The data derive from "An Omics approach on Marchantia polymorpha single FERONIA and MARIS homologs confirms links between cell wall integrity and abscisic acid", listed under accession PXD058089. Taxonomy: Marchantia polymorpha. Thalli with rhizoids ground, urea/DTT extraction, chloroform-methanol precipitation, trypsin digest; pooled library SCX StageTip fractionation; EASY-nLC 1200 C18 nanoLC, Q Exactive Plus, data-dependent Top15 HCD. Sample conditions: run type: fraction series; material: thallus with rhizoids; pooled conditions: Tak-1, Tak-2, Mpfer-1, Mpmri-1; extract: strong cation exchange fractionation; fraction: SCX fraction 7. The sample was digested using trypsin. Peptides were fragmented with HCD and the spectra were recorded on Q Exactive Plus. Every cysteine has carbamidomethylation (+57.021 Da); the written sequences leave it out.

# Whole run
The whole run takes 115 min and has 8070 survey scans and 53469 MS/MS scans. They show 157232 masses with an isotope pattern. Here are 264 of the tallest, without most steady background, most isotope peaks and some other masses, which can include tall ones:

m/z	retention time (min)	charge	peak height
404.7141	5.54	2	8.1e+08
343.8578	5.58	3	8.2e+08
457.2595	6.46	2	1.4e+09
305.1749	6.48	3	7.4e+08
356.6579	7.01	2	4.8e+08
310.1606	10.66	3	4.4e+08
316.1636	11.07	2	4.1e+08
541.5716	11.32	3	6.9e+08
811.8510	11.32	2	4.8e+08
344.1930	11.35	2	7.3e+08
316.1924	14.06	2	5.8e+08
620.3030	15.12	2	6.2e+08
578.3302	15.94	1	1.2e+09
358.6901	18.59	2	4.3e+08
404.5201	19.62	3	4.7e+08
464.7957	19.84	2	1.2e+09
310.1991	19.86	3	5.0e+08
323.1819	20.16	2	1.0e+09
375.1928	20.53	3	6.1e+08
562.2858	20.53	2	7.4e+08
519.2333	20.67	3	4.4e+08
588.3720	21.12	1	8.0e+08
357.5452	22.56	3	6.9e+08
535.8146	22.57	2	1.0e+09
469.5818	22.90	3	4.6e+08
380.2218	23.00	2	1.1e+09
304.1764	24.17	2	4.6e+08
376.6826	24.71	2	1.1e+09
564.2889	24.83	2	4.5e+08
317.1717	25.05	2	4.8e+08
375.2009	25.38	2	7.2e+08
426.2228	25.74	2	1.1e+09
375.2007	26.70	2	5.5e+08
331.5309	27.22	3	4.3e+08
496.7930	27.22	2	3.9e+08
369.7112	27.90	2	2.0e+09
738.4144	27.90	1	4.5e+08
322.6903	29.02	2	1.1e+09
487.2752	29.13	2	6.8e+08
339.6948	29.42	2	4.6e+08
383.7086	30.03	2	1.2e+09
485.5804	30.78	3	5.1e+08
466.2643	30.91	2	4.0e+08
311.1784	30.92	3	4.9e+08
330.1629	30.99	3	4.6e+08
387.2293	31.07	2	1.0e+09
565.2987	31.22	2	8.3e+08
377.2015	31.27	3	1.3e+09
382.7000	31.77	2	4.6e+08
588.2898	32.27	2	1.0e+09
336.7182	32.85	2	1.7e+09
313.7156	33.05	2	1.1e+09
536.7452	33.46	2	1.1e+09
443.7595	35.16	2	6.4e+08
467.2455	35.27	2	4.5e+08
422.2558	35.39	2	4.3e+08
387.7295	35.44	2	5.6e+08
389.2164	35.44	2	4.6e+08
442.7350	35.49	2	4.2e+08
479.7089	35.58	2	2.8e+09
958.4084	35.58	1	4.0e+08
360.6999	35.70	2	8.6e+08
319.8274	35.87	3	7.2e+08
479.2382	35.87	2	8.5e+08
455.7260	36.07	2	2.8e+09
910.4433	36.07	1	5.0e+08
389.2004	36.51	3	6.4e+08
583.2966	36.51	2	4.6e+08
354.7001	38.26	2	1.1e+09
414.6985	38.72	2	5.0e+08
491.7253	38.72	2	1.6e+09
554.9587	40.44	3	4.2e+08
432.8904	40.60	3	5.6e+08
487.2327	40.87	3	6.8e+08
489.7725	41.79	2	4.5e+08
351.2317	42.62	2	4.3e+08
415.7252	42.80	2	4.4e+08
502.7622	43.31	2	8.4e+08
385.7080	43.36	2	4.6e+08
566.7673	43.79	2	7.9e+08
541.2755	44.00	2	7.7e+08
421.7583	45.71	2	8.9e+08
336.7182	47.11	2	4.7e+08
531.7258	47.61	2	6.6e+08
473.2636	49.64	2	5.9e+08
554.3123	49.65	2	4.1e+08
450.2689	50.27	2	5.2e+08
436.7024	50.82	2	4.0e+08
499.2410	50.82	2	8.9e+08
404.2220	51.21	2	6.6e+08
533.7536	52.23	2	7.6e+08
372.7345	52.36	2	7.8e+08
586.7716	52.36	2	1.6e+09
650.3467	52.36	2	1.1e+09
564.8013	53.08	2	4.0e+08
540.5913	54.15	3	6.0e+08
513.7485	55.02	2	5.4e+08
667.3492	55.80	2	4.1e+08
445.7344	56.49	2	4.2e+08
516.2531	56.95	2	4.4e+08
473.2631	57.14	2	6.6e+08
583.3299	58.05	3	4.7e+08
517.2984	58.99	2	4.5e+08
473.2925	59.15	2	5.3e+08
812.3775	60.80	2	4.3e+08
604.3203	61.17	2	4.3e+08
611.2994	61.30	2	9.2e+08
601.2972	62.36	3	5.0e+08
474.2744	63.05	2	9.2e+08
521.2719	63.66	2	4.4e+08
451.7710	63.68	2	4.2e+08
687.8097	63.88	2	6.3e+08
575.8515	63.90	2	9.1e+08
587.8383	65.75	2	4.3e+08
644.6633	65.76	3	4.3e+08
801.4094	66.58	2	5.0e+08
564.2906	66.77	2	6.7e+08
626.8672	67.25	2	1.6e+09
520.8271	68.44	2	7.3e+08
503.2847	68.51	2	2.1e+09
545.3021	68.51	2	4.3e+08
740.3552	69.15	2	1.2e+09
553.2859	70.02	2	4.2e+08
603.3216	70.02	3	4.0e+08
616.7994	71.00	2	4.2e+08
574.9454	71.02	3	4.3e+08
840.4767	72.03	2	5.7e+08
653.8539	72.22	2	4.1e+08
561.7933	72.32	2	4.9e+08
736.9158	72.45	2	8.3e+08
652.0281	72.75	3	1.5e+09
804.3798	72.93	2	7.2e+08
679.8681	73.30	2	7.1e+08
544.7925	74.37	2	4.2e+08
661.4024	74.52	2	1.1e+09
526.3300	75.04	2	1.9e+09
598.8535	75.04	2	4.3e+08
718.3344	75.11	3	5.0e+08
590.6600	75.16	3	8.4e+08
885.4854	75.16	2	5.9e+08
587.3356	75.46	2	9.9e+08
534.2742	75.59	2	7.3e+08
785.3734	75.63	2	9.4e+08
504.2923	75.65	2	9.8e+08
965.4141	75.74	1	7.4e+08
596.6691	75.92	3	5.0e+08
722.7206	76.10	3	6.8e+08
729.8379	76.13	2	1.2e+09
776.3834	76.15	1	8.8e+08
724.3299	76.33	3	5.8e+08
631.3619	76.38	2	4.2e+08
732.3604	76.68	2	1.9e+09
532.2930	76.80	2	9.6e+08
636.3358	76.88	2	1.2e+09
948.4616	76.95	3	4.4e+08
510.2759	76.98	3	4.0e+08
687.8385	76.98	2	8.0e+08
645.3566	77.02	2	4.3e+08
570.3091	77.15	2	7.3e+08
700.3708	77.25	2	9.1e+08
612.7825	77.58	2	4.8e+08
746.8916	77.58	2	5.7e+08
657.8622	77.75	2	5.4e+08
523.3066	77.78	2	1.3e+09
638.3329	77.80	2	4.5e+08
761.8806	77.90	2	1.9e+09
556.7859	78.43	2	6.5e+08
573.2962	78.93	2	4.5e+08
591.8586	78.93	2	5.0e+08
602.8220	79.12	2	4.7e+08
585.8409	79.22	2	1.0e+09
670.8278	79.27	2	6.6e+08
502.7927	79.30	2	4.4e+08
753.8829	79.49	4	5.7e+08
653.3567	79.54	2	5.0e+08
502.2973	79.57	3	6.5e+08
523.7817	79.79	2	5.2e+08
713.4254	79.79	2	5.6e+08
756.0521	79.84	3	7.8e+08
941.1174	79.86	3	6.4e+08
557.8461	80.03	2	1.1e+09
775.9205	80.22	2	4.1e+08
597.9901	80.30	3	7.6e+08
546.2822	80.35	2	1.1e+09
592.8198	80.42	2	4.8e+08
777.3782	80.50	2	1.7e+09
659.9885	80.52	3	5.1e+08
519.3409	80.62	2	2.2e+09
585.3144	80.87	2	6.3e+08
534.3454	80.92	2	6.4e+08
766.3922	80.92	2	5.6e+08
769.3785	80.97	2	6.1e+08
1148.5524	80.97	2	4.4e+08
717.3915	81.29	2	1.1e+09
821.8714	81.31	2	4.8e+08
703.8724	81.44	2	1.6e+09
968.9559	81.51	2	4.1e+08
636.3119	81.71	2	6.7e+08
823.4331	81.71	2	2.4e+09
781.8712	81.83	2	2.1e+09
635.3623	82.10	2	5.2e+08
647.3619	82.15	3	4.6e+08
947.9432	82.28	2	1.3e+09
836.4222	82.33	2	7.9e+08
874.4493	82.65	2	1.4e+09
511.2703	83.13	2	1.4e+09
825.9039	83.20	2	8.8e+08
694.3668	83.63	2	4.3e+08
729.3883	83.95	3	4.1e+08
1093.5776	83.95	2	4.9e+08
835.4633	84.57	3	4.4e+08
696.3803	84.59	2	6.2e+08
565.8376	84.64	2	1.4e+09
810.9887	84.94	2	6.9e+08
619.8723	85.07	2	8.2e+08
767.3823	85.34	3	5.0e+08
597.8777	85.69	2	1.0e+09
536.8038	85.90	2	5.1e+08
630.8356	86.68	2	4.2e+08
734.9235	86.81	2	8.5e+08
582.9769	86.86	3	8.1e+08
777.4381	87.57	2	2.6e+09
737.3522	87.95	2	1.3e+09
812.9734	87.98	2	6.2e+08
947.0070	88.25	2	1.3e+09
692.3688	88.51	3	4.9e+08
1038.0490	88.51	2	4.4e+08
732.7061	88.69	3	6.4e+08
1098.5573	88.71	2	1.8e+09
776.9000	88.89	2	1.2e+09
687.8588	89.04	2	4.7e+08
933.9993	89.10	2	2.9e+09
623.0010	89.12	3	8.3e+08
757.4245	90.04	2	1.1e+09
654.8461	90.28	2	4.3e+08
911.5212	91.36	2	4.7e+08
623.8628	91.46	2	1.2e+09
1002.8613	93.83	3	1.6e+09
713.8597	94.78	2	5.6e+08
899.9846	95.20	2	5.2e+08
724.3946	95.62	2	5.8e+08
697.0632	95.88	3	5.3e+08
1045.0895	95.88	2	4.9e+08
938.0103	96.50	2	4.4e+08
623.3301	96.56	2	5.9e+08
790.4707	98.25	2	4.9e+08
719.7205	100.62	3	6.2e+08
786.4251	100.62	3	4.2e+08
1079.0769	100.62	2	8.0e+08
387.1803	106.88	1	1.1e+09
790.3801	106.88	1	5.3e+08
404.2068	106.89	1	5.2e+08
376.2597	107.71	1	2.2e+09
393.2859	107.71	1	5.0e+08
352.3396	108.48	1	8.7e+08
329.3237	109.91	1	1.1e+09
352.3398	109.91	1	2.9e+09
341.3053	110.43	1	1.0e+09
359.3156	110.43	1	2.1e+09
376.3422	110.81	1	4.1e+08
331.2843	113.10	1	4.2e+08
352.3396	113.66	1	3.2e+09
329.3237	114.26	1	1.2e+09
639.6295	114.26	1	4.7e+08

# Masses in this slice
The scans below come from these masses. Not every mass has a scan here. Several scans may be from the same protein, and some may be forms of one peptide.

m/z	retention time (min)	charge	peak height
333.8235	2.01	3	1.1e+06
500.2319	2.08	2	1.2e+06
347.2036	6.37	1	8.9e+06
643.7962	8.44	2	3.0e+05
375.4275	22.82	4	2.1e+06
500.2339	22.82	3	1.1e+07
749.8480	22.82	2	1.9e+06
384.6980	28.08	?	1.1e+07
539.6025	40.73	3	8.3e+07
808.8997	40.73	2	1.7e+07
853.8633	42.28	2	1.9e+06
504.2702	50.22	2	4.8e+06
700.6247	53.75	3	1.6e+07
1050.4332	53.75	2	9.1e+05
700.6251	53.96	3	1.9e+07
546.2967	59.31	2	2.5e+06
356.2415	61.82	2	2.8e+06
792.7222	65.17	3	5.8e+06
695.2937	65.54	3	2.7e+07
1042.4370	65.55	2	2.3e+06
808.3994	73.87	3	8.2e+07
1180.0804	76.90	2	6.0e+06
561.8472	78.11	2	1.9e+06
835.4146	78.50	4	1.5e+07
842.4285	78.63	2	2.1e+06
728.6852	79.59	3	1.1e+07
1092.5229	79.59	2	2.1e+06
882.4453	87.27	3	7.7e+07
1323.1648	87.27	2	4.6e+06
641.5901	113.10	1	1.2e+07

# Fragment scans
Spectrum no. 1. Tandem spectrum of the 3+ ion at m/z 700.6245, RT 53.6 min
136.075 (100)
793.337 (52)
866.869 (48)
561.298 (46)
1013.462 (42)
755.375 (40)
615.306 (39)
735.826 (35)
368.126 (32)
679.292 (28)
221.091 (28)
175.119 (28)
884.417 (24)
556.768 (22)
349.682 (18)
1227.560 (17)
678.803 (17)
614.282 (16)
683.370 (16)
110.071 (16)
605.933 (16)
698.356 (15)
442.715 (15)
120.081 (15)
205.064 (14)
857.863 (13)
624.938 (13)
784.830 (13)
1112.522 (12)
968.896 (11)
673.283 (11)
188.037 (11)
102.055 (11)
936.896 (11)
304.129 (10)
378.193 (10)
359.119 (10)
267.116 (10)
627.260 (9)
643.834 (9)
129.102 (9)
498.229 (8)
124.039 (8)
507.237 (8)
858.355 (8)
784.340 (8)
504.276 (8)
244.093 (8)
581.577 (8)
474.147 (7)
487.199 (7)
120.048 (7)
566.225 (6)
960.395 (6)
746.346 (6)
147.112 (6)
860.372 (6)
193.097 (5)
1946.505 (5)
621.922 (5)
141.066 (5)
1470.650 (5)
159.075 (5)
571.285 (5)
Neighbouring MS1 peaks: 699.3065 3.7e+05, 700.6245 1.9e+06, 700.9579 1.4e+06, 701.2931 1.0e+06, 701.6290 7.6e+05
Peptide: YGM[Oxidation]FDNEDVEEGHGSLER (prob. 0.99)
Marked peaks: 102.055: Imm-E, 110.071: Imm-H, 120.081: Imm-F, 136.075: Imm-Y, 175.119: y1, 193.097: a2, 205.064: int(GM[Oxidation]), 221.091: b2, 244.093: int(NE), 304.129: b3-CH4SO, 349.682: y6²⁺, 359.119: int(DNE), 368.126: b3, 378.193: y7²⁺, 442.715: y8²⁺, 474.147: int(DNED), 498.229: y9-H2O²⁺, 504.276: y4, 507.237: y9²⁺, 556.768: y10²⁺, 561.298: y5, 566.225: b5-CH4SO, 614.282: y11²⁺, 627.260: y16³⁺, 678.803: y12²⁺, 679.292: prec-CH4SO³⁺, 698.356: y6, 735.826: y13²⁺, 755.375: y7, 784.340: y14-H2O²⁺, 784.830: y14-NH3²⁺, 793.337: y14²⁺, 857.863: y15-H2O²⁺, 858.355: y15-NH3²⁺, 866.869: y15²⁺, 884.417: y8, 936.896: y17-CH4SO²⁺, 960.395: y17-NH3²⁺, 968.896: y17²⁺, 1013.462: y9, 1112.522: y10, 1227.560: y11, 1470.650: y13

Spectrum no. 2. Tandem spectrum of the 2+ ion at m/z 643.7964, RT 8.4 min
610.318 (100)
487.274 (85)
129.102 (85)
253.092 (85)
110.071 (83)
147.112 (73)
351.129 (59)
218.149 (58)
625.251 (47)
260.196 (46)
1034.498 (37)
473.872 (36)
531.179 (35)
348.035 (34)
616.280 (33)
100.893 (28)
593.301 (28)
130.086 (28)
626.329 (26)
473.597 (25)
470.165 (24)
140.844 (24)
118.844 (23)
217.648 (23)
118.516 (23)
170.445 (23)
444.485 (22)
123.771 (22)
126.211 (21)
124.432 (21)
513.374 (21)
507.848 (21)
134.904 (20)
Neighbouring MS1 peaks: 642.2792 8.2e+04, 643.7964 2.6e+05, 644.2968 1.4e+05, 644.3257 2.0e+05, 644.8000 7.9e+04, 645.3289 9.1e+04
Peptide: HDTKLDDEDAK (prob. 0.70); else something unlisted (prob. 0.30)
Marked peaks: 110.071: Imm-H, 129.102: y1-H2O, 130.086: y1-NH3, 147.112: y1, 218.149: y2, 253.092: b2, 1034.498: y9

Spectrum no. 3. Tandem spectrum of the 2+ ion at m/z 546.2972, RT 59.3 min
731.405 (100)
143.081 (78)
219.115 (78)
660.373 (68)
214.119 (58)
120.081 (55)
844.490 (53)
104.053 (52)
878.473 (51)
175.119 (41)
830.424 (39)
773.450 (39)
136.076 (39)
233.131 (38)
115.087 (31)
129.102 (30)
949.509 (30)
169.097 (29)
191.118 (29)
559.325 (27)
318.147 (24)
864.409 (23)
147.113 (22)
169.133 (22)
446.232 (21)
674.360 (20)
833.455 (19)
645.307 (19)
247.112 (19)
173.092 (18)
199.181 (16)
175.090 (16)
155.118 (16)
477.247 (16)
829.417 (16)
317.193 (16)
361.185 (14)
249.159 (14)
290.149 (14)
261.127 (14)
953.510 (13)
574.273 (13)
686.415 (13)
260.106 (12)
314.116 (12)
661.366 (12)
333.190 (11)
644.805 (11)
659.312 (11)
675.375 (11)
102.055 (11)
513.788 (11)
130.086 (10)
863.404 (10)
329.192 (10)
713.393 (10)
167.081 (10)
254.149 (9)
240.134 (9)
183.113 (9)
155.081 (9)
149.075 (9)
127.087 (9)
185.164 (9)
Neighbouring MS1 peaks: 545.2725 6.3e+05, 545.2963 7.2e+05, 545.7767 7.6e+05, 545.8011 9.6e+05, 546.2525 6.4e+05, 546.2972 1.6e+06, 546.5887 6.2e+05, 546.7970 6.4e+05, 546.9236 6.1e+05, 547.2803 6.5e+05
Peptide: AAAFATLEAAR (prob. 0.99)
Marked peaks: 102.055: Imm-E, 115.087: a2, 120.081: Imm-F, 143.081: b2, 175.119: y1, 214.119: b3, 290.149: int(AAF), 317.193: y3, 333.190: a4, 361.185: b4, 446.232: y4, 660.373: y6, 713.393: y7-H2O, 731.405: y7, 878.473: y8, 949.509: y9

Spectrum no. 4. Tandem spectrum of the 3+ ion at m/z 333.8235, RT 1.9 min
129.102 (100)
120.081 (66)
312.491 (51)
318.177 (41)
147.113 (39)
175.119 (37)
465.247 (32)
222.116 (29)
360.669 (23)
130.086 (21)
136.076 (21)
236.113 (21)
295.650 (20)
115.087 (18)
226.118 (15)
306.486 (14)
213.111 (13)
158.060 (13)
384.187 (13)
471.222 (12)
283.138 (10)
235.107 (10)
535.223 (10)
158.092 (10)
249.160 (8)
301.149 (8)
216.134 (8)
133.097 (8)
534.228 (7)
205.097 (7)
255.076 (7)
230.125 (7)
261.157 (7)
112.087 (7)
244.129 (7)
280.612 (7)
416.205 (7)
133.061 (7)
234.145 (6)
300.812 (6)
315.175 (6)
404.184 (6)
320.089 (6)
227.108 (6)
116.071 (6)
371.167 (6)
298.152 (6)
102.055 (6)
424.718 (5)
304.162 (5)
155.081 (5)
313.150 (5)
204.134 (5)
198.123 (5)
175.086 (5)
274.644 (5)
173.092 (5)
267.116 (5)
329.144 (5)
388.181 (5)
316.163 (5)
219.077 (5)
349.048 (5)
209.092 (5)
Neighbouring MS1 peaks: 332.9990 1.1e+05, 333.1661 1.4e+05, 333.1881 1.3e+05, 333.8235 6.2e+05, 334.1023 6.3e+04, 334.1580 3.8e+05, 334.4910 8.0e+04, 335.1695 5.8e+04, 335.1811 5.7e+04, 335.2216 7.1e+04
Peptide: SKDGM[Oxidation]FGNK (prob. 0.99)
Marked peaks: 120.081: Imm-F, 129.102: y1-H2O, 130.086: y1-NH3, 147.113: y1, 198.123: b2-H2O, 216.134: b2, 244.129: y2-NH3, 261.157: y2, 301.149: y3-NH3, 312.491: prec-CH4SO³⁺, 313.150: b3-H2O, 318.177: y3, 320.089: int(DGM[Oxidation]), 388.181: b4, 465.247: y4, 471.222: b5-CH4SO, 535.223: b5

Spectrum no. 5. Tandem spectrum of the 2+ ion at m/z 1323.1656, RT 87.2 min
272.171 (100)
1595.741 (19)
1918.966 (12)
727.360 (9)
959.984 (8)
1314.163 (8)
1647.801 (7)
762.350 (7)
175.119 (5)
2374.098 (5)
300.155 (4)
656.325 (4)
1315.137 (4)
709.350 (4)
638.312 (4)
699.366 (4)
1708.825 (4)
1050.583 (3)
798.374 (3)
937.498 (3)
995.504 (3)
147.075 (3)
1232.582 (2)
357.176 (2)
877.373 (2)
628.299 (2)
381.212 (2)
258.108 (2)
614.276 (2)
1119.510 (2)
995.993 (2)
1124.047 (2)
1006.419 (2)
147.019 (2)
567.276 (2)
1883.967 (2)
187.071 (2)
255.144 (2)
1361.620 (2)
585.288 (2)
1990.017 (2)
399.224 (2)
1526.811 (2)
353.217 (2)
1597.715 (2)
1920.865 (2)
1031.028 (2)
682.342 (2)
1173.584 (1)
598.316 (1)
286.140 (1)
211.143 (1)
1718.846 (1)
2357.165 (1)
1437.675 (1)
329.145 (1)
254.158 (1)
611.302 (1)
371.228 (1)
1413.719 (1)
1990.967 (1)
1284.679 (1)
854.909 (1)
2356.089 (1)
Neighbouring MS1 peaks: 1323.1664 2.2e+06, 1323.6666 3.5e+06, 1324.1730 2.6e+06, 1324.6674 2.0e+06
Peptide: EGIVGEAAPILPHEILEDNNFDPR (prob. 0.99)
Marked peaks: 175.119: y1, 187.071: b2, 211.143: int(PI), 254.158: y2-H2O, 255.144: y2-NH3, 258.108: int(GEA), 272.171: y2, 286.140: int(VGE), 300.155: b3, 329.145: int(GEAA), 353.217: int(AAPI), 357.176: int(VGEA), 371.228: a4, 381.212: b4-H2O, 399.224: b4, 567.276: b6-H2O, 585.288: b6, 638.312: b7-H2O, 656.325: b7, 699.366: a8, 709.350: b8-H2O, 727.360: b8, 762.350: y6, 798.374: y13²⁺, 854.909: y14²⁺, 877.373: y7, 937.498: b10, 959.984: y16²⁺, 995.504: y17²⁺, 1006.419: y8, 1031.028: y18²⁺, 1050.583: b11, 1119.510: y9, 1124.047: y20²⁺, 1173.584: y21²⁺, 1232.582: y10, 1284.679: b13, 1314.163: prec-H2O²⁺, 1361.620: y11, 1413.719: b14, 1526.811: b15, 1595.741: y13, 1708.825: y14, 1883.967: b18, 1918.966: y16, 1990.017: y17

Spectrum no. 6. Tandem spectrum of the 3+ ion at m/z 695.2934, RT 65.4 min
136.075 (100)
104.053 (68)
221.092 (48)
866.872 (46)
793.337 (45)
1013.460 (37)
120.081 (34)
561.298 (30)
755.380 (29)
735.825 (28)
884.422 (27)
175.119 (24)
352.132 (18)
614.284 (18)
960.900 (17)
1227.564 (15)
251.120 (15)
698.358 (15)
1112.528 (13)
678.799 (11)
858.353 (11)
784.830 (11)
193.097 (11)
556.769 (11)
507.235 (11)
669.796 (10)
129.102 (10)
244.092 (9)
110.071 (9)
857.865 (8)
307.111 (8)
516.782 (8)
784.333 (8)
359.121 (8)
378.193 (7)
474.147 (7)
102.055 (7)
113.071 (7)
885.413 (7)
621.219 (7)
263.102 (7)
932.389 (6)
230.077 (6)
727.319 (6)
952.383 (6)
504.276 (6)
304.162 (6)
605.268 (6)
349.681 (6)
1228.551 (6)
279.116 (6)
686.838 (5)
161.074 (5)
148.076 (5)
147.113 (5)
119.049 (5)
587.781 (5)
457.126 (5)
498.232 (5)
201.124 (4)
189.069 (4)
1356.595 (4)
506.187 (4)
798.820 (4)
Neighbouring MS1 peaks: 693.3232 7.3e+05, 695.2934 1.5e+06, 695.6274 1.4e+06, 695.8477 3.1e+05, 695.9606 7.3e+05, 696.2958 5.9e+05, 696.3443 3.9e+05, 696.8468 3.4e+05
Against scan 1, this peptide measures about 15.99 Da lighter. Recurring here: that scan's y10, y10²⁺, y11, y11²⁺, y12²⁺, y13²⁺, y14²⁺ and y15²⁺. Moved by the same mass, divided by the ion's charge: scan 1's b3 to 352.132, y17²⁺ to 960.900.
Peptide: YGMFDNEDVEEGHGSLER (prob. 0.99)
Marked peaks: 102.055: Imm-E, 104.053: Imm-M, 110.071: Imm-H, 120.081: Imm-F, 136.075: Imm-Y, 161.074: int(GM-CO), 175.119: y1, 189.069: int(GM), 193.097: a2, 201.124: int(SL), 221.092: b2, 230.077: int(DN), 244.092: int(NE), 251.120: int(MF-CO), 263.102: int(FD), 279.116: int(MF), 304.162: y2, 349.681: y6²⁺, 352.132: b3, 359.121: int(DNE), 378.193: y7²⁺, 474.147: int(DNED), 498.232: y9-H2O²⁺, 504.276: y4, 506.187: int(FDNE), 507.235: y9²⁺, 556.769: y10²⁺, 561.298: y5, 605.268: y11-H2O²⁺, 614.284: y11²⁺, 669.796: y12-H2O²⁺, 678.799: y12²⁺, 698.358: y6, 727.319: y13-NH3²⁺, 735.825: y13²⁺, 755.380: y7, 784.333: y14-H2O²⁺, 784.830: y14-NH3²⁺, 793.337: y14²⁺, 857.865: y15-H2O²⁺, 858.353: y15-NH3²⁺, 866.872: y15²⁺, 884.422: y8, 932.389: y16²⁺, 952.383: y17-NH3²⁺, 960.900: y17²⁺, 1013.460: y9, 1112.528: y10, 1227.564: y11, 1356.595: y12

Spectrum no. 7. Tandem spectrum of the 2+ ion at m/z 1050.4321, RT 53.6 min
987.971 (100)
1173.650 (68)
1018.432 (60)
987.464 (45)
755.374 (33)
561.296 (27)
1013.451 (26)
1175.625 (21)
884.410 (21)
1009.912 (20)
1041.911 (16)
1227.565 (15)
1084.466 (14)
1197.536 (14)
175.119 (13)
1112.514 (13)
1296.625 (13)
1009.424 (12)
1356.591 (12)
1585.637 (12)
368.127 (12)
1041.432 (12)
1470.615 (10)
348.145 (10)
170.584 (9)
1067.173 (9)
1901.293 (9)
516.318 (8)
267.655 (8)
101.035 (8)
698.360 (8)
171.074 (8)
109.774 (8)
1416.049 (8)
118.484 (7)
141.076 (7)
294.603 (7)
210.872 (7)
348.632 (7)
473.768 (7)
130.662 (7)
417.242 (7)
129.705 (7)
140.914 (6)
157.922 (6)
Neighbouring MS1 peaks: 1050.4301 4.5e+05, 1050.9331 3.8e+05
The same neutral mass as scan 1, at another charge and at about the same time. Recurring here: that scan's y1, y5, y6, y7, y8, y9, y10 and y11.
Peptide: YGM[Oxidation]FDNEDVEEGHGSLER (prob. 0.99)
Marked peaks: 175.119: y1, 368.127: b3, 417.242: y3, 561.296: y5, 698.360: y6, 755.374: y7, 884.410: y8, 1013.451: y9, 1018.432: prec-CH4SO²⁺, 1041.432: prec-H2O²⁺, 1041.911: prec-NH3²⁺, 1112.514: y10, 1227.565: y11, 1356.591: y12, 1470.615: y13, 1585.637: y14

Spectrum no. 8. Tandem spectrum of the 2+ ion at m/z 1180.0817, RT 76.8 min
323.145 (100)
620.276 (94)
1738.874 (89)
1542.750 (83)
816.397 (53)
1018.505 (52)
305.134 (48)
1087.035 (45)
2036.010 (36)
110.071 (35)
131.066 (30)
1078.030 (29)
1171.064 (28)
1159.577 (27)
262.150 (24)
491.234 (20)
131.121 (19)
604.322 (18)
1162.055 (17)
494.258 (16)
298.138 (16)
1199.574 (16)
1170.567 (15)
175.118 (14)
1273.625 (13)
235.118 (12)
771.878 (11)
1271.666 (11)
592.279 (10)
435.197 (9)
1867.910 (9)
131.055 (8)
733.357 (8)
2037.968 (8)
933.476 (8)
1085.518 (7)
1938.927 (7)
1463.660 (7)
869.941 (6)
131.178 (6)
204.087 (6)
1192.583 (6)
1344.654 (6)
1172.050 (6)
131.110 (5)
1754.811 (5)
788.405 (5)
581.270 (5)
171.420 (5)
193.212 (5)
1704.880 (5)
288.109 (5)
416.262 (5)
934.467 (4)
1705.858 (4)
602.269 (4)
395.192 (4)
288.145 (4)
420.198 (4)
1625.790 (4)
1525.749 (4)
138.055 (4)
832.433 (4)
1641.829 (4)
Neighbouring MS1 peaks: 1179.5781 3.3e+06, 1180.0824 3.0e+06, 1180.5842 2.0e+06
Peptide: GQHPAEPVPTANPETVEGMLQR picked at isotope +1 (prob. 0.99)
Marked peaks: 110.071: Imm-H, 175.118: y1, 235.118: int(HP), 298.138: int(PAE), 305.134: b3-H2O, 323.145: b3, 395.192: int(PAEP), 416.262: y3, 420.198: b4, 435.197: int(HPAE), 491.234: b5, 494.258: int(PAEPV), 592.279: a6, 602.269: b6-H2O, 604.322: y5, 620.276: b6, 733.357: y6, 771.878: y14²⁺, 788.405: a8, 816.397: b8, 832.433: y7, 869.941: y16²⁺, 933.476: y8, 934.467: y17²⁺, 1018.505: y19²⁺, 1078.030: y20-H2O²⁺, 1085.518: b11, 1087.035: y20²⁺, 1159.577: y10, 1170.567: prec-H2O²⁺, 1171.064: prec-NH3²⁺, 1199.574: b12, 1273.625: y11, 1344.654: y12, 1542.750: y14, 1625.790: b16, 1641.829: y15, 1738.874: y16, 1754.811: b17, 1867.910: y17, 1938.927: y18, 2036.010: y19, 2037.968: b20-H2O

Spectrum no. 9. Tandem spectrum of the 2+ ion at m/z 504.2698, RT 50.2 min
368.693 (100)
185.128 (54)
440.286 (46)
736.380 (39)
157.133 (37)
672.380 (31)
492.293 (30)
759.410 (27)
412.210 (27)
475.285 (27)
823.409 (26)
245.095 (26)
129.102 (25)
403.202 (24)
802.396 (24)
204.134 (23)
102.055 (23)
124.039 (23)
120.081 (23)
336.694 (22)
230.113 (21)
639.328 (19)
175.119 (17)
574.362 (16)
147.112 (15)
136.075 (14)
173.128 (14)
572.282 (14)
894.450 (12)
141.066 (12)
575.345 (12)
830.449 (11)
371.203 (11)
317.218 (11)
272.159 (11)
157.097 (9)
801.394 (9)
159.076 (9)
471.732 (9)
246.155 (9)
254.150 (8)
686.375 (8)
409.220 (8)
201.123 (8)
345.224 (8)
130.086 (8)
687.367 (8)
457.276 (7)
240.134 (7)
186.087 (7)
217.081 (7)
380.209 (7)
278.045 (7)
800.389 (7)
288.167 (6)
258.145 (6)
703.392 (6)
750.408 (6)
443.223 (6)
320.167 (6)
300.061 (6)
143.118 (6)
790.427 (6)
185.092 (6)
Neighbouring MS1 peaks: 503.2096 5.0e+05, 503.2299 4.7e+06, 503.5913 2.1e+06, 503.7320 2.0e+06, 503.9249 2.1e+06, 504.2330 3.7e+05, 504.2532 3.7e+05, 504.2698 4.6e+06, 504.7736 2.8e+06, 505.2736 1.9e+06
Peptide: LASPM[Oxidation]FVAR (prob. 0.99)
Marked peaks: 120.081: Imm-F, 141.066: int(AS-H2O), 157.097: int(SP-CO), 157.133: a2, 159.076: int(AS), 175.119: y1, 185.092: int(SP), 185.128: b2, 245.095: int(PM[Oxidation]), 246.155: y2, 254.150: b3-H2O, 272.159: b3, 288.167: y5-CH4SO²⁺, 320.167: y5²⁺, 336.694: y6-CH4SO²⁺, 345.224: y3, 368.693: y6²⁺, 380.209: y7-CH4SO²⁺, 403.202: y7-H2O²⁺, 412.210: y7²⁺, 492.293: y4, 639.328: y5, 672.380: y6-CH4SO, 736.380: y6, 759.410: y7-CH4SO, 823.409: y7, 830.449: y8-CH4SO, 894.450: y8

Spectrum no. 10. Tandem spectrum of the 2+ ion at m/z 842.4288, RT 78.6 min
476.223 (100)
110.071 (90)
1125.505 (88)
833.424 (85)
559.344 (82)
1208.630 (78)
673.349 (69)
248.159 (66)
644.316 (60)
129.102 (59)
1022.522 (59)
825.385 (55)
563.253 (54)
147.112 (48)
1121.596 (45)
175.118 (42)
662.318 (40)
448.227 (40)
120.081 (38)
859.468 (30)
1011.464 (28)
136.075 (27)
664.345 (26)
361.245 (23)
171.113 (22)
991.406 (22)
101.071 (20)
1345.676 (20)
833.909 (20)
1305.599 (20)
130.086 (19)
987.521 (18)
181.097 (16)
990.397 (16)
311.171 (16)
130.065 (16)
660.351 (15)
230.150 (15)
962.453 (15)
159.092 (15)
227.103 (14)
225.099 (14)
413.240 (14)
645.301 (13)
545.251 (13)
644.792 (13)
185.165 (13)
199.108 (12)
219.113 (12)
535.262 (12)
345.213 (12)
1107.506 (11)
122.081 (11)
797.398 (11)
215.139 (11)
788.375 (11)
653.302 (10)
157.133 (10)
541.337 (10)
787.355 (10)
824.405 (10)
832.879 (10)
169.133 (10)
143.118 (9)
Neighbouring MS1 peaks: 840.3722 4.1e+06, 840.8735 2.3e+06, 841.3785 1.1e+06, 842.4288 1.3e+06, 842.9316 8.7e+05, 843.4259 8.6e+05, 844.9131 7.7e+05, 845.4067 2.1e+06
Peptide: AN[Ammonia-loss]GIHSVYWNPTLTK (prob. 0.70); else something unlisted (prob. 0.30)
Marked peaks: 110.071: Imm-H, 129.102: y1-H2O, 130.086: y1-NH3, 136.075: Imm-Y, 143.118: int(GI-CO), 147.112: y1, 159.092: Imm-W, 171.113: int(GI), 181.097: int(PT-H2O), 199.108: int(PT), 215.139: int(TL), 225.099: int(HS), 230.150: y2-H2O, 248.159: y2, 361.245: y3, 413.240: int(PTLT), 448.227: a5, 476.223: b5, 535.262: a6, 541.337: y5-H2O, 545.251: b6-H2O, 559.344: y5, 563.253: b6, 644.316: b7-H2O, 645.301: b7-NH3, 653.302: b12-H2O²⁺, 662.318: b7, 664.345: y11-H2O²⁺, 673.349: y11²⁺, 825.385: b8, 833.424: prec-H2O²⁺, 833.909: prec-NH3²⁺, 859.468: y7, 1011.464: b9, 1022.522: y8, 1107.506: b10-H2O, 1121.596: y9, 1125.505: b10, 1208.630: y10, 1305.599: b12-H2O, 1345.676: y11

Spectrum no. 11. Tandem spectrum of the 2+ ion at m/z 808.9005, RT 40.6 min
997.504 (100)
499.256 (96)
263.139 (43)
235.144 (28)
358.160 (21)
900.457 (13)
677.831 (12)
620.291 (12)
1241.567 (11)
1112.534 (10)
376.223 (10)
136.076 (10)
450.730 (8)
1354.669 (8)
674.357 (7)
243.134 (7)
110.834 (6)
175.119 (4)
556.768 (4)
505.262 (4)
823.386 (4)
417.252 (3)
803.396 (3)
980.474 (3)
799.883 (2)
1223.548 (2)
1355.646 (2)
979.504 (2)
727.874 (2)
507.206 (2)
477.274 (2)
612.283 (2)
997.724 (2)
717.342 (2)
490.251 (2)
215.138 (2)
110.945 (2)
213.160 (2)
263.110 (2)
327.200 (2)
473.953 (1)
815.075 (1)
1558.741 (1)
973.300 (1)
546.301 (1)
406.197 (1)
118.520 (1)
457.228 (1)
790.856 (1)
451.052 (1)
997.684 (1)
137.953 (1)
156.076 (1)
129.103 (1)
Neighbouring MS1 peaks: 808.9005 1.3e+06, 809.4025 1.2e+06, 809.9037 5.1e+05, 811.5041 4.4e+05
Peptide: YVIEDPPEGAENKR (prob. 0.99)
Marked peaks: 136.076: Imm-Y, 175.119: y1, 213.160: int(VI), 215.138: int(IE-CO), 235.144: a2, 243.134: int(IE), 263.139: b2, 358.160: int(IED), 376.223: b3, 417.252: y3, 450.730: y8²⁺, 457.228: int(VIED), 477.274: a4, 490.251: y9-H2O²⁺, 499.256: y9²⁺, 505.262: b4, 546.301: y4, 556.768: y10²⁺, 612.283: y11-H2O²⁺, 620.291: b5, 674.357: y6, 677.831: y12²⁺, 717.342: b6, 803.396: y7, 900.457: y8, 979.504: y9-H2O, 980.474: y9-NH3, 997.504: y9, 1112.534: y10, 1241.567: y11, 1354.669: y12

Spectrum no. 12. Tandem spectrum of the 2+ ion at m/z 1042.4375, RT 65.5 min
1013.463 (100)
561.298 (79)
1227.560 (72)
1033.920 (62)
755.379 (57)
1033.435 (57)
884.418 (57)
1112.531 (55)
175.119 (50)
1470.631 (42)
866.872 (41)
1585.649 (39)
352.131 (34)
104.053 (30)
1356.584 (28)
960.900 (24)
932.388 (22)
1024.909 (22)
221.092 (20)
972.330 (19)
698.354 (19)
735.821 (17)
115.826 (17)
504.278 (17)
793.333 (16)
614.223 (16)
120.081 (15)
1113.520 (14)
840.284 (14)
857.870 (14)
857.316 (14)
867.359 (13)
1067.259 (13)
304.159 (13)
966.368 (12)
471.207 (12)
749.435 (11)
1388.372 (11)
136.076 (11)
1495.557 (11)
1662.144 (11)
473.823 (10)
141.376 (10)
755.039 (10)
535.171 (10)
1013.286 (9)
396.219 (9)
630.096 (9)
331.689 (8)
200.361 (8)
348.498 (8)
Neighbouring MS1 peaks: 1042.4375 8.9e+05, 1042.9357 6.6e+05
The same neutral mass as scan 6, at another charge and at about the same time. The peaks in common include that scan's y10, y11, y12, y13²⁺, y14²⁺, y15²⁺, y16²⁺ and y17²⁺.
Peptide: YGMFDNEDVEEGHGSLER (prob. 0.99)
Marked peaks: 104.053: Imm-M, 120.081: Imm-F, 136.076: Imm-Y, 175.119: y1, 221.092: b2, 304.159: y2, 352.131: b3, 504.278: y4, 561.298: y5, 614.223: b5, 698.354: y6, 735.821: y13²⁺, 755.379: y7, 793.333: y14²⁺, 840.284: b7-NH3, 857.316: b7, 857.870: y15-H2O²⁺, 866.872: y15²⁺, 884.418: y8, 932.388: y16²⁺, 960.900: y17²⁺, 972.330: b8, 1013.463: y9, 1033.435: prec-H2O²⁺, 1033.920: prec-NH3²⁺, 1112.531: y10, 1227.560: y11, 1356.584: y12, 1470.631: y13, 1585.649: y14

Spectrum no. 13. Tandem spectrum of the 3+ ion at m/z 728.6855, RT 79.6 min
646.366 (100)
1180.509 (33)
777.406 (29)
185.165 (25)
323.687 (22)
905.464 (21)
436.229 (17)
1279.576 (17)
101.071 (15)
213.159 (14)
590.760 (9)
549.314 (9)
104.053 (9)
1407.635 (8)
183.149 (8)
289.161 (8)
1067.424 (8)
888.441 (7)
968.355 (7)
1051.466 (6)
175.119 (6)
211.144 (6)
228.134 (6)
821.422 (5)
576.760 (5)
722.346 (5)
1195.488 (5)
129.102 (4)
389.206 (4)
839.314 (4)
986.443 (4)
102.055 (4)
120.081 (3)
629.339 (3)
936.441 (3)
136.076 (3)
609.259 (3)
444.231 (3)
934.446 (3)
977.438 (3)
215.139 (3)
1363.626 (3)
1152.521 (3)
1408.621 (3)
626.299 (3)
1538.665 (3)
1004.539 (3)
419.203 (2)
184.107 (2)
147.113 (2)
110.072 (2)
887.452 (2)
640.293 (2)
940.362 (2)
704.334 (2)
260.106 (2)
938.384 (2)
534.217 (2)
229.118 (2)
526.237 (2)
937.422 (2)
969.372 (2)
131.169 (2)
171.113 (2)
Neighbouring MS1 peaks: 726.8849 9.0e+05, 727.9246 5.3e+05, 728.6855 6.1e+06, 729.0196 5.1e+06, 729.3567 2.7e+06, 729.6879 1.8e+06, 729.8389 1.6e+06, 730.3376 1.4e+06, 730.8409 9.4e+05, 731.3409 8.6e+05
Peptide: IVEENHVDDEVQMPLFGGR (prob. 0.99)
Marked peaks: 101.071: Imm-Q, 102.055: Imm-E, 104.053: Imm-M, 110.072: Imm-H, 120.081: Imm-F, 175.119: y1, 183.149: int(PL-CO), 185.165: a2, 211.144: int(PL), 213.159: b2, 228.134: int(VQ), 229.118: int(VE), 260.106: int(QM), 289.161: y3, 323.687: y6²⁺, 389.206: y7²⁺, 419.203: y4-NH3, 436.229: y4, 526.237: b9²⁺, 549.314: y5, 590.760: b10²⁺, 629.339: y6-NH3, 640.293: b11²⁺, 646.366: y6, 722.346: b6, 777.406: y7, 888.441: y8-NH3, 905.464: y8, 936.441: b8, 977.438: y17-H2O²⁺, 986.443: y17²⁺, 1004.539: y9, 1051.466: b9, 1152.521: a10, 1180.509: b10, 1279.576: b11, 1363.626: y12, 1407.635: b12, 1538.665: b13

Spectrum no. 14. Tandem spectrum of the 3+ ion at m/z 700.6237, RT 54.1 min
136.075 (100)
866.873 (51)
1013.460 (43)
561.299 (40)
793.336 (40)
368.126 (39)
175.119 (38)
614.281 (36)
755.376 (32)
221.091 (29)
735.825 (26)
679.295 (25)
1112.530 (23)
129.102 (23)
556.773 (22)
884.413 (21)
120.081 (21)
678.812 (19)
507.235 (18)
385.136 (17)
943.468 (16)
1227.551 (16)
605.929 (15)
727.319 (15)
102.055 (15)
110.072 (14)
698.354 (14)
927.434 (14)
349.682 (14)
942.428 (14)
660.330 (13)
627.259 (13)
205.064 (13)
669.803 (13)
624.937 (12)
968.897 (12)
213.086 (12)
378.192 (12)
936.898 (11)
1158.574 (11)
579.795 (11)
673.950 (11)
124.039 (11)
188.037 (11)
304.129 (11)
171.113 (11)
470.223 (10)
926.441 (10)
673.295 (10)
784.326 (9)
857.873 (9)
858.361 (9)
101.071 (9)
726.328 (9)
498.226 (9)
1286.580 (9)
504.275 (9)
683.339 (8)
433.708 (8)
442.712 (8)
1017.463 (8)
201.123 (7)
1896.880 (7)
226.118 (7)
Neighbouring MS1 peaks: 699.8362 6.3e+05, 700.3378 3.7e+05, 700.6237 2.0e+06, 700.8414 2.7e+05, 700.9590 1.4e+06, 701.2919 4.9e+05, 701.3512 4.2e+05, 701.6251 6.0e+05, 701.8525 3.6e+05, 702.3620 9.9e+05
Same neutral mass as scan 7, in a different charge state and at about the same time. Shared peaks include that scan's y1, y5, y6, y7, y8, y9, y10 and y11.
Peptide: YGM[Oxidation]FDNEDVEEGHGSLER (prob. 0.99)
Marked peaks: 102.055: Imm-E, 110.072: Imm-H, 120.081: Imm-F, 136.075: Imm-Y, 175.119: y1, 201.123: int(SL), 205.064: int(GM[Oxidation]), 221.091: b2, 304.129: b3-CH4SO, 349.682: y6²⁺, 368.126: b3, 378.192: y7²⁺, 433.708: y8-H2O²⁺, 442.712: y8²⁺, 498.226: y9-H2O²⁺, 504.275: y4, 507.235: y9²⁺, 556.773: y10²⁺, 561.299: y5, 614.281: y11²⁺, 627.259: y16³⁺, 669.803: y12-H2O²⁺, 679.295: prec-CH4SO³⁺, 698.354: y6, 735.825: y13²⁺, 755.376: y7, 784.326: y14-H2O²⁺, 793.336: y14²⁺, 857.873: y15-H2O²⁺, 858.361: y15-NH3²⁺, 866.873: y15²⁺, 884.413: y8, 936.898: y17-CH4SO²⁺, 968.897: y17²⁺, 1013.460: y9, 1112.530: y10, 1227.551: y11

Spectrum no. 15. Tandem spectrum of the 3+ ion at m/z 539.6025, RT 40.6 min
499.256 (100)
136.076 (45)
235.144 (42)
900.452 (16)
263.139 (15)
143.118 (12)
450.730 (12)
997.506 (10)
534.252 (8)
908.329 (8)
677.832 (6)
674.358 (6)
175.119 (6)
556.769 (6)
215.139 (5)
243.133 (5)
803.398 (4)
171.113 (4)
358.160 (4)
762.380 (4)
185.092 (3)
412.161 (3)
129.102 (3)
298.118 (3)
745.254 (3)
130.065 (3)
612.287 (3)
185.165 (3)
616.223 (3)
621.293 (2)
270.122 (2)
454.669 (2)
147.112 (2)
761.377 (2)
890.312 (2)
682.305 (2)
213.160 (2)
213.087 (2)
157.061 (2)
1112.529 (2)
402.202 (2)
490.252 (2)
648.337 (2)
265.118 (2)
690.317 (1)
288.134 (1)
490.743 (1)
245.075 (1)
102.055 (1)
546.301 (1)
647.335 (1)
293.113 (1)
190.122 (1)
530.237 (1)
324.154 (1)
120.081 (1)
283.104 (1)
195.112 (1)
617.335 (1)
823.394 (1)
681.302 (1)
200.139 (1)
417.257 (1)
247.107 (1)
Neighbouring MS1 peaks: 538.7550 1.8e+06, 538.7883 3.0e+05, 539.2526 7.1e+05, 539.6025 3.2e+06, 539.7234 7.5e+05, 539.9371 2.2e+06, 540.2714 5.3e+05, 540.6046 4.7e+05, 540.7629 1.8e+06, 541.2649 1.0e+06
The same neutral mass as scan 11, in a different charge state and at about the same time. Shared peaks include that scan's y7, y8, y8²⁺, y9, y9²⁺, y10, y10²⁺ and y12²⁺.
Peptide: YVIEDPPEGAENKR (prob. 0.99)
Marked peaks: 102.055: Imm-E, 136.076: Imm-Y, 175.119: y1, 185.092: int(DP-CO), 185.165: int(VI-CO), 195.112: int(PP), 213.087: int(DP), 213.160: int(VI), 215.139: int(IE-CO), 235.144: a2, 243.133: int(IE), 245.075: int(ED), 263.139: b2, 324.154: int(PPE), 358.160: int(IED), 402.202: y7²⁺, 417.257: y3, 450.730: y8²⁺, 490.252: y9-H2O²⁺, 490.743: y9-NH3²⁺, 499.256: y9²⁺, 546.301: y4, 556.769: y10²⁺, 612.287: y11-H2O²⁺, 617.335: y5, 621.293: y11²⁺, 674.358: y6, 677.832: y12²⁺, 803.398: y7, 900.452: y8, 997.506: y9, 1112.529: y10

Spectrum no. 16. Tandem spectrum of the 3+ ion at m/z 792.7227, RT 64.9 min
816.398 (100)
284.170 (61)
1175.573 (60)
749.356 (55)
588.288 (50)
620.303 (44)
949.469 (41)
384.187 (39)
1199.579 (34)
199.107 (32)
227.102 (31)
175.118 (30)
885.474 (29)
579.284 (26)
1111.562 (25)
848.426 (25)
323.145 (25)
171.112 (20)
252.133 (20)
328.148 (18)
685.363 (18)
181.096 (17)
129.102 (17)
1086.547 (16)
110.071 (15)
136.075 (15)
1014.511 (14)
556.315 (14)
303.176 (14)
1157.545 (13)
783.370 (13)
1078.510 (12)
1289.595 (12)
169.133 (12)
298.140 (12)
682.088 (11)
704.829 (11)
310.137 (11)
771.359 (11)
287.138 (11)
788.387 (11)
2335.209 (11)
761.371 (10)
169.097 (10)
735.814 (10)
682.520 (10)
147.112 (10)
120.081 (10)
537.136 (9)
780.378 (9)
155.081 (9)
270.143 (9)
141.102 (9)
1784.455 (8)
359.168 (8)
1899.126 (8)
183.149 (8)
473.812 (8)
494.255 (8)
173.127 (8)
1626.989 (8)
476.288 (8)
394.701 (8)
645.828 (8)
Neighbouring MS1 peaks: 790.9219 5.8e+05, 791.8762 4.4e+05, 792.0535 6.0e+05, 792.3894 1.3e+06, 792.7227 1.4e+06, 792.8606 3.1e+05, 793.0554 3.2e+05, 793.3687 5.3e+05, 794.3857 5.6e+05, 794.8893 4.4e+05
Peptide: GQHPAEPVPTANPETVEGM[Oxidation]LQR picked at isotope +2 (prob. 0.99)
Marked peaks: 110.071: Imm-H, 141.102: int(PA-CO), 169.097: int(PA), 171.112: int(PT-CO), 175.118: y1, 181.096: int(PT-H2O), 199.107: int(PT), 227.102: int(EP), 252.133: int(PTA-H2O), 270.143: int(PTA), 298.140: int(PAE), 303.176: y2, 310.137: int(PET-H2O), 323.145: b3, 328.148: int(PET), 359.168: b7²⁺, 384.187: int(PTAN), 556.315: y5-CH4SO, 579.284: y10-H2O²⁺, 588.288: y10²⁺, 685.363: y6-CH4SO, 704.829: b14-NH3²⁺, 749.356: y6, 771.359: y14-NH3²⁺, 816.398: b8, 848.426: y7, 885.474: y8-CH4SO, 949.469: y8, 1014.511: b10, 1078.510: y9, 1111.562: y10-CH4SO, 1157.545: y10-H2O, 1175.573: y10, 1199.579: b12, 1289.595: y11

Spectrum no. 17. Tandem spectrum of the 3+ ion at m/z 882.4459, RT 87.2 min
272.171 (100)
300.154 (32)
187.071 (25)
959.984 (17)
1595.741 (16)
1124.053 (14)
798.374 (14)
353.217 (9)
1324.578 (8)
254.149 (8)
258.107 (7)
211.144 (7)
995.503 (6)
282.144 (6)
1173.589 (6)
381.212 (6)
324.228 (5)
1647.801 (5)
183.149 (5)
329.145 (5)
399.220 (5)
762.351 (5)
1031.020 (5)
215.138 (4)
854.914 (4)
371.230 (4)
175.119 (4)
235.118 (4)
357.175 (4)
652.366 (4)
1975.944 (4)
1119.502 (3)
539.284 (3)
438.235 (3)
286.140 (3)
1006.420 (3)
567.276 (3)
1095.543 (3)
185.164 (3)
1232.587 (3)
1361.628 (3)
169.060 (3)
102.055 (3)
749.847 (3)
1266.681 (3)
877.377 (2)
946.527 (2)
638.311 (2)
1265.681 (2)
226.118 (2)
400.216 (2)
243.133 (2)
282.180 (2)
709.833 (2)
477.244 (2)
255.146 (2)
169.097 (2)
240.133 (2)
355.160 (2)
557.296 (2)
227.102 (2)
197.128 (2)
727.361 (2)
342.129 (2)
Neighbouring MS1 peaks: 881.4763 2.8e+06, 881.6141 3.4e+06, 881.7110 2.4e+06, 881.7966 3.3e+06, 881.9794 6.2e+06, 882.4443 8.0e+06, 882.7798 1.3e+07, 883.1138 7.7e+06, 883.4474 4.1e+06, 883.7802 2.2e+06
Same neutral mass as scan 5, at another charge and at about the same time. Shared peaks include scan 5's y13, y13²⁺, y14²⁺, y16²⁺, y17²⁺, y18²⁺, y20²⁺ and y21²⁺.
Peptide: EGIVGEAAPILPHEILEDNNFDPR (prob. 0.99)
Marked peaks: 102.055: a1, 169.060: b2-H2O, 169.097: int(AP), 175.119: y1, 183.149: int(PI-CO), 187.071: b2, 211.144: int(PI), 215.138: int(EI-CO), 235.118: int(PH), 240.133: int(AAP), 243.133: int(EI), 255.146: y2-NH3, 258.107: int(GEA), 272.171: y2, 282.144: b3-H2O, 282.180: int(API), 286.140: int(VGE), 300.154: b3, 324.228: int(PIL), 329.145: int(GEAA), 353.217: int(AAPI), 357.175: int(VGEA), 371.230: a4, 381.212: b4-H2O, 399.220: b4, 438.235: b5-H2O, 477.244: int(LPHE), 567.276: b6-H2O, 638.311: b7-H2O, 727.361: b8, 749.847: y12²⁺, 762.351: y6, 798.374: y13²⁺, 854.914: y14²⁺, 877.377: y7, 959.984: y16²⁺, 995.503: y17²⁺, 1006.420: y8, 1031.020: y18²⁺, 1095.543: y19²⁺, 1119.502: y9, 1124.053: y20²⁺, 1173.589: y21²⁺, 1232.587: y10, 1266.681: b13-H2O, 1361.628: y11, 1595.741: y13

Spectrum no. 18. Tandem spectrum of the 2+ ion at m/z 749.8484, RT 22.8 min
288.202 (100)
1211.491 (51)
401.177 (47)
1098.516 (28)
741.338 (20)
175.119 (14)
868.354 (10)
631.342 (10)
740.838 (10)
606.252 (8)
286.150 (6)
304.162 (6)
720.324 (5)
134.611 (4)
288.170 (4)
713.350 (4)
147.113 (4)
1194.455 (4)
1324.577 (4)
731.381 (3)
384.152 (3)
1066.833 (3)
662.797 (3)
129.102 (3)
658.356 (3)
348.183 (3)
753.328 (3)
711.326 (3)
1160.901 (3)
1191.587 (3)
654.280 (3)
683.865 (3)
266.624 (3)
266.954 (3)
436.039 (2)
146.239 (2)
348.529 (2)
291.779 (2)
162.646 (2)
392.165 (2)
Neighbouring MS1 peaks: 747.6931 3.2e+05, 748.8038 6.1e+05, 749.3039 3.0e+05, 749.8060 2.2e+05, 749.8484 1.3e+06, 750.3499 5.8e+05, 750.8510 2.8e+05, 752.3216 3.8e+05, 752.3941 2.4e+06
Peptide: REN[Deamidated]GTGHDEVDLR (prob. 0.99)
Marked peaks: 175.119: y1, 286.150: b2, 288.202: y2, 384.152: b3-NH3, 401.177: b3, 606.252: b11²⁺, 631.342: y5, 654.280: b12-NH3²⁺, 662.797: b12²⁺, 740.838: prec-H2O²⁺, 741.338: prec-NH3²⁺, 753.328: b7, 868.354: b8, 1098.516: y10, 1194.455: b11-NH3, 1211.491: b11, 1324.577: b12

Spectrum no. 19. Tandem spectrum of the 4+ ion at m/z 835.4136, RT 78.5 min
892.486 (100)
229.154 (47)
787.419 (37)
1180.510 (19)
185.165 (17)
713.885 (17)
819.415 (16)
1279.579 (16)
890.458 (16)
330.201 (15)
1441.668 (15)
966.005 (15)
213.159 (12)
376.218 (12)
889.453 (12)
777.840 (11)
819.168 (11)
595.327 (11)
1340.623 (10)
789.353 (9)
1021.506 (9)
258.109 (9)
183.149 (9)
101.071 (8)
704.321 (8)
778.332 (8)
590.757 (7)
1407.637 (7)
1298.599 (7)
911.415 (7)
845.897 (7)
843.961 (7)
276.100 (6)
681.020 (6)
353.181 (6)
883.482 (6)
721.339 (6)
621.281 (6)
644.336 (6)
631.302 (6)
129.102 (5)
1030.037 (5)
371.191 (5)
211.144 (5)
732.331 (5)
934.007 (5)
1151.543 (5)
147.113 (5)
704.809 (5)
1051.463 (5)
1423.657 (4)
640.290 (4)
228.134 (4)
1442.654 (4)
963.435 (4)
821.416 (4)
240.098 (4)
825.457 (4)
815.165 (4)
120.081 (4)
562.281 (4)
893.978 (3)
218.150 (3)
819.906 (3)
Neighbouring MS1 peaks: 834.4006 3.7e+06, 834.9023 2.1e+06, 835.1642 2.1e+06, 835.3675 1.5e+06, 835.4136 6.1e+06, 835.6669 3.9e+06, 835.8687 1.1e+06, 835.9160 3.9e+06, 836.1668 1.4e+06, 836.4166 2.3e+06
Peptide: IVEENHVDDEVQM[Oxidation]PLFGGRPVIGVEADGTAK picked at isotope +1 (prob. 0.90)
Marked peaks: 101.071: Imm-Q, 120.081: Imm-F, 129.102: y1-H2O, 147.113: y1, 183.149: int(PL-CO), 185.165: a2, 211.144: int(PL), 213.159: b2, 218.150: y2, 228.134: int(VQ), 276.100: int(QM[Oxidation]), 376.218: y4, 562.281: y6, 590.757: b10²⁺, 595.327: y18³⁺, 640.290: b11²⁺, 644.336: y19³⁺, 704.321: b12²⁺, 713.885: y15²⁺, 777.840: b13²⁺, 787.419: y16²⁺, 819.168: prec-CH4SO⁴⁺, 819.415: prec-CH4SO⁴⁺ 13C, 821.416: b7, 843.961: y17²⁺, 883.482: y18-H2O²⁺, 892.486: y18²⁺, 934.007: y19-CH4SO²⁺, 966.005: y19²⁺, 1030.037: y20²⁺, 1051.463: b9, 1180.510: b10, 1279.579: b11, 1407.637: b12

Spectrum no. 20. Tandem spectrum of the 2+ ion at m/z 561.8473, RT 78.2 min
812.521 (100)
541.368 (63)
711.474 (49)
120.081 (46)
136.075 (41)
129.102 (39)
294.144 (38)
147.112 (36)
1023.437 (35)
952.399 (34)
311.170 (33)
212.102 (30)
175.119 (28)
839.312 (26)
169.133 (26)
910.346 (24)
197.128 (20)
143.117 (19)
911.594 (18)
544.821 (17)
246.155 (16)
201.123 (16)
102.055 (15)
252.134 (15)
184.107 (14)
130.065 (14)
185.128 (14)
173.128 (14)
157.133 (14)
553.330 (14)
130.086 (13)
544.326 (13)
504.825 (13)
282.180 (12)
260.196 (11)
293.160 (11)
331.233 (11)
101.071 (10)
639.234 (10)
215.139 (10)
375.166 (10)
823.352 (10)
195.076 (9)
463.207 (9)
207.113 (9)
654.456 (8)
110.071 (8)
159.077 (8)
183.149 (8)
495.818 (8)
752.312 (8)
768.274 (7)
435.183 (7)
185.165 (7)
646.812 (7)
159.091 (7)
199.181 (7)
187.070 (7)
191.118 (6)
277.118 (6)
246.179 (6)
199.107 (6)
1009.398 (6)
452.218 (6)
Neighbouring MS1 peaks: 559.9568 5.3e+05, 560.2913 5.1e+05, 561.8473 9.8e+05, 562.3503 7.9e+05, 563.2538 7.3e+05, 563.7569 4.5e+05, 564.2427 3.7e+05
Peptide: NPVTGLPLALK (prob. 0.99)
Marked peaks: 129.102: y1-H2O, 130.086: y1-NH3, 147.112: y1, 157.133: int(LA-CO), 159.077: int(TG), 169.133: int(PV-CO), 173.128: int(VT-CO), 184.107: a2, 185.128: int(LA), 195.076: b2-NH3, 197.128: int(PV), 201.123: int(VT), 212.102: b2, 260.196: y2, 282.180: int(PLA), 293.160: b3-H2O, 294.144: b3-NH3, 311.170: b3, 331.233: y3, 452.218: b5-NH3, 495.818: y10-H2O²⁺, 504.825: y10²⁺, 541.368: y5, 553.330: prec-NH3²⁺, 654.456: y6, 711.474: y7, 812.521: y8, 911.594: y9

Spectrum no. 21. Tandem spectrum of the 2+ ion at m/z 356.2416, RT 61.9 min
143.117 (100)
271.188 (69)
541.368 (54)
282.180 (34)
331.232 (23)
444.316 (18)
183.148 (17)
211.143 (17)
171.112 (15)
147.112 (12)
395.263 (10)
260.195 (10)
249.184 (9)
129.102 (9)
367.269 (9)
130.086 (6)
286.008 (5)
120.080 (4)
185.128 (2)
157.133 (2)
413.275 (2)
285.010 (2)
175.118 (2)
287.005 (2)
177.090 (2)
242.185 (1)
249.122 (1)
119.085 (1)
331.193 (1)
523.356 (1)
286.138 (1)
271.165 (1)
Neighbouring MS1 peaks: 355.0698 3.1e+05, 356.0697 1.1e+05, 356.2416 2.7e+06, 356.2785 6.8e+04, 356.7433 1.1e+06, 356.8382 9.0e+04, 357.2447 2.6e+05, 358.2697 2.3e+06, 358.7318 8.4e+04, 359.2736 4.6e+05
Against scan 20, this peptide measures about 411.21 Da lighter. The peaks in common include scan 20's y1, y2, y3 and y5.
Peptide: GLPLALK (prob. 0.90)
Marked peaks: 129.102: y1-H2O, 130.086: y1-NH3, 143.117: a2, 147.112: y1, 157.133: int(LA-CO), 171.112: b2, 183.148: int(LP-CO), 185.128: int(LA), 211.143: int(LP), 242.185: y2-H2O, 260.195: y2, 271.188: y5²⁺, 282.180: int(PLA), 331.232: y3, 395.263: int(LPLA), 444.316: y4, 541.368: y5

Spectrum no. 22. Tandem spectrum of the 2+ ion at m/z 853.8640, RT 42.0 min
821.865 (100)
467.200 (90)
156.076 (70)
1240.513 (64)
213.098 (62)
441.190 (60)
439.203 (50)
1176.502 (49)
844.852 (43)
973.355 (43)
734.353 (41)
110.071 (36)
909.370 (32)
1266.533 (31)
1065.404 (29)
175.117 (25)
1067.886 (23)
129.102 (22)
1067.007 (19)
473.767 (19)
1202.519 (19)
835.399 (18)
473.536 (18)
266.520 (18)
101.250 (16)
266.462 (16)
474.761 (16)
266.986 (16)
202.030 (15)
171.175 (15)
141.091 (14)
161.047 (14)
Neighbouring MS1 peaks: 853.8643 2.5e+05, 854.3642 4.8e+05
Peptide: unidentified

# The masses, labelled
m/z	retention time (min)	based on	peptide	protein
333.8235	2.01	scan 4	SKDGM[Oxidation]FGNK	Uncharacterized protein (A0AAF6ARM8)
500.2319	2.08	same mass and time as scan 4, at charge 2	SKDGM[Oxidation]FGNK	Uncharacterized protein (A0AAF6ARM8)
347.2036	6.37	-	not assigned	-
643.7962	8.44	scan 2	HDTKLDDEDAK (uncertain)	Uncharacterized protein (A0A176WKM7), if the peptide is right
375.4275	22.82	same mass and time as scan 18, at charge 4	REN[Deamidated]GTGHDEVDLR	Uncharacterized protein (A0AAF6ARM8)
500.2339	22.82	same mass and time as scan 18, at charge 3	REN[Deamidated]GTGHDEVDLR	Uncharacterized protein (A0AAF6ARM8)
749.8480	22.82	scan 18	REN[Deamidated]GTGHDEVDLR	Uncharacterized protein (A0AAF6ARM8)
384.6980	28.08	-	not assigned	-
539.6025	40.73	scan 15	YVIEDPPEGAENKR	Uncharacterized protein (A0AAF6ARM8)
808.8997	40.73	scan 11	YVIEDPPEGAENKR	Uncharacterized protein (A0AAF6ARM8)
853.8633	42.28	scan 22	not assigned	-
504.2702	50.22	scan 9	LASPM[Oxidation]FVAR	Uncharacterized protein (A0AAF6ARM8)
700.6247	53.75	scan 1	YGM[Oxidation]FDNEDVEEGHGSLER	Uncharacterized protein (A0AAF6ARM8)
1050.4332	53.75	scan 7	YGM[Oxidation]FDNEDVEEGHGSLER	Uncharacterized protein (A0AAF6ARM8)
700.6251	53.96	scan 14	YGM[Oxidation]FDNEDVEEGHGSLER	Uncharacterized protein (A0AAF6ARM8)
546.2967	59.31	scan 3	AAAFATLEAAR	Uncharacterized protein (A0A176WKM7)
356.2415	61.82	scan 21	GLPLALK	Uncharacterized protein (A0A176WKM7)
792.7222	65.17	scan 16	GQHPAEPVPTANPETVEGM[Oxidation]LQR picked at isotope +2	Uncharacterized protein (A0AAF6ARM8)
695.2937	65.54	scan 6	YGMFDNEDVEEGHGSLER	Uncharacterized protein (A0AAF6ARM8)
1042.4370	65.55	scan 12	YGMFDNEDVEEGHGSLER	Uncharacterized protein (A0AAF6ARM8)
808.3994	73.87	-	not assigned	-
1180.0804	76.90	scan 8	GQHPAEPVPTANPETVEGMLQR picked at isotope +1	Uncharacterized protein (A0AAF6ARM8)
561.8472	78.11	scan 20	NPVTGLPLALK	Uncharacterized protein (A0A176WKM7)
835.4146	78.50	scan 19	IVEENHVDDEVQM[Oxidation]PLFGGRPVIGVEADGTAK picked at isotope +1	Uncharacterized protein (A0AAF6ARM8)
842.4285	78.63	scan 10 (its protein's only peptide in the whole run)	AN[Ammonia-loss]GIHSVYWNPTLTK (uncertain)	Uncharacterized protein (A0A176WR04), if the peptide is right (rests on one peptide)
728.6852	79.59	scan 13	IVEENHVDDEVQMPLFGGR	Uncharacterized protein (A0AAF6ARM8)
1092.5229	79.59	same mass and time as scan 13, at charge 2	IVEENHVDDEVQMPLFGGR	Uncharacterized protein (A0AAF6ARM8)
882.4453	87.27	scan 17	EGIVGEAAPILPHEILEDNNFDPR	Uncharacterized protein (A0AAF6ARM8)
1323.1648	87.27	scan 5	EGIVGEAAPILPHEILEDNNFDPR	Uncharacterized protein (A0AAF6ARM8)
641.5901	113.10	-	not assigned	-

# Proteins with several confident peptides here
- Scans 1, 4, 5, 6, 7, 8, 9, 11, 12, 13, 14, 15, 16, 17, 18 and 19: 9 peptides of Uncharacterized protein (Mp_1g18680, A0AAF6ARM8). These scans cover residues 61-74, 232-240, 279-300, 532-549, 578-586, 666-678, 777-807 and 815-838 of its 868 residues.
- Scans 3, 20 and 21: 3 peptides of Uncharacterized protein (AXG93_4773s1570, A0A176WKM7). These scans cover residues 76-86 and 233-243 of its 591 residues. Scan 2 may belong here too.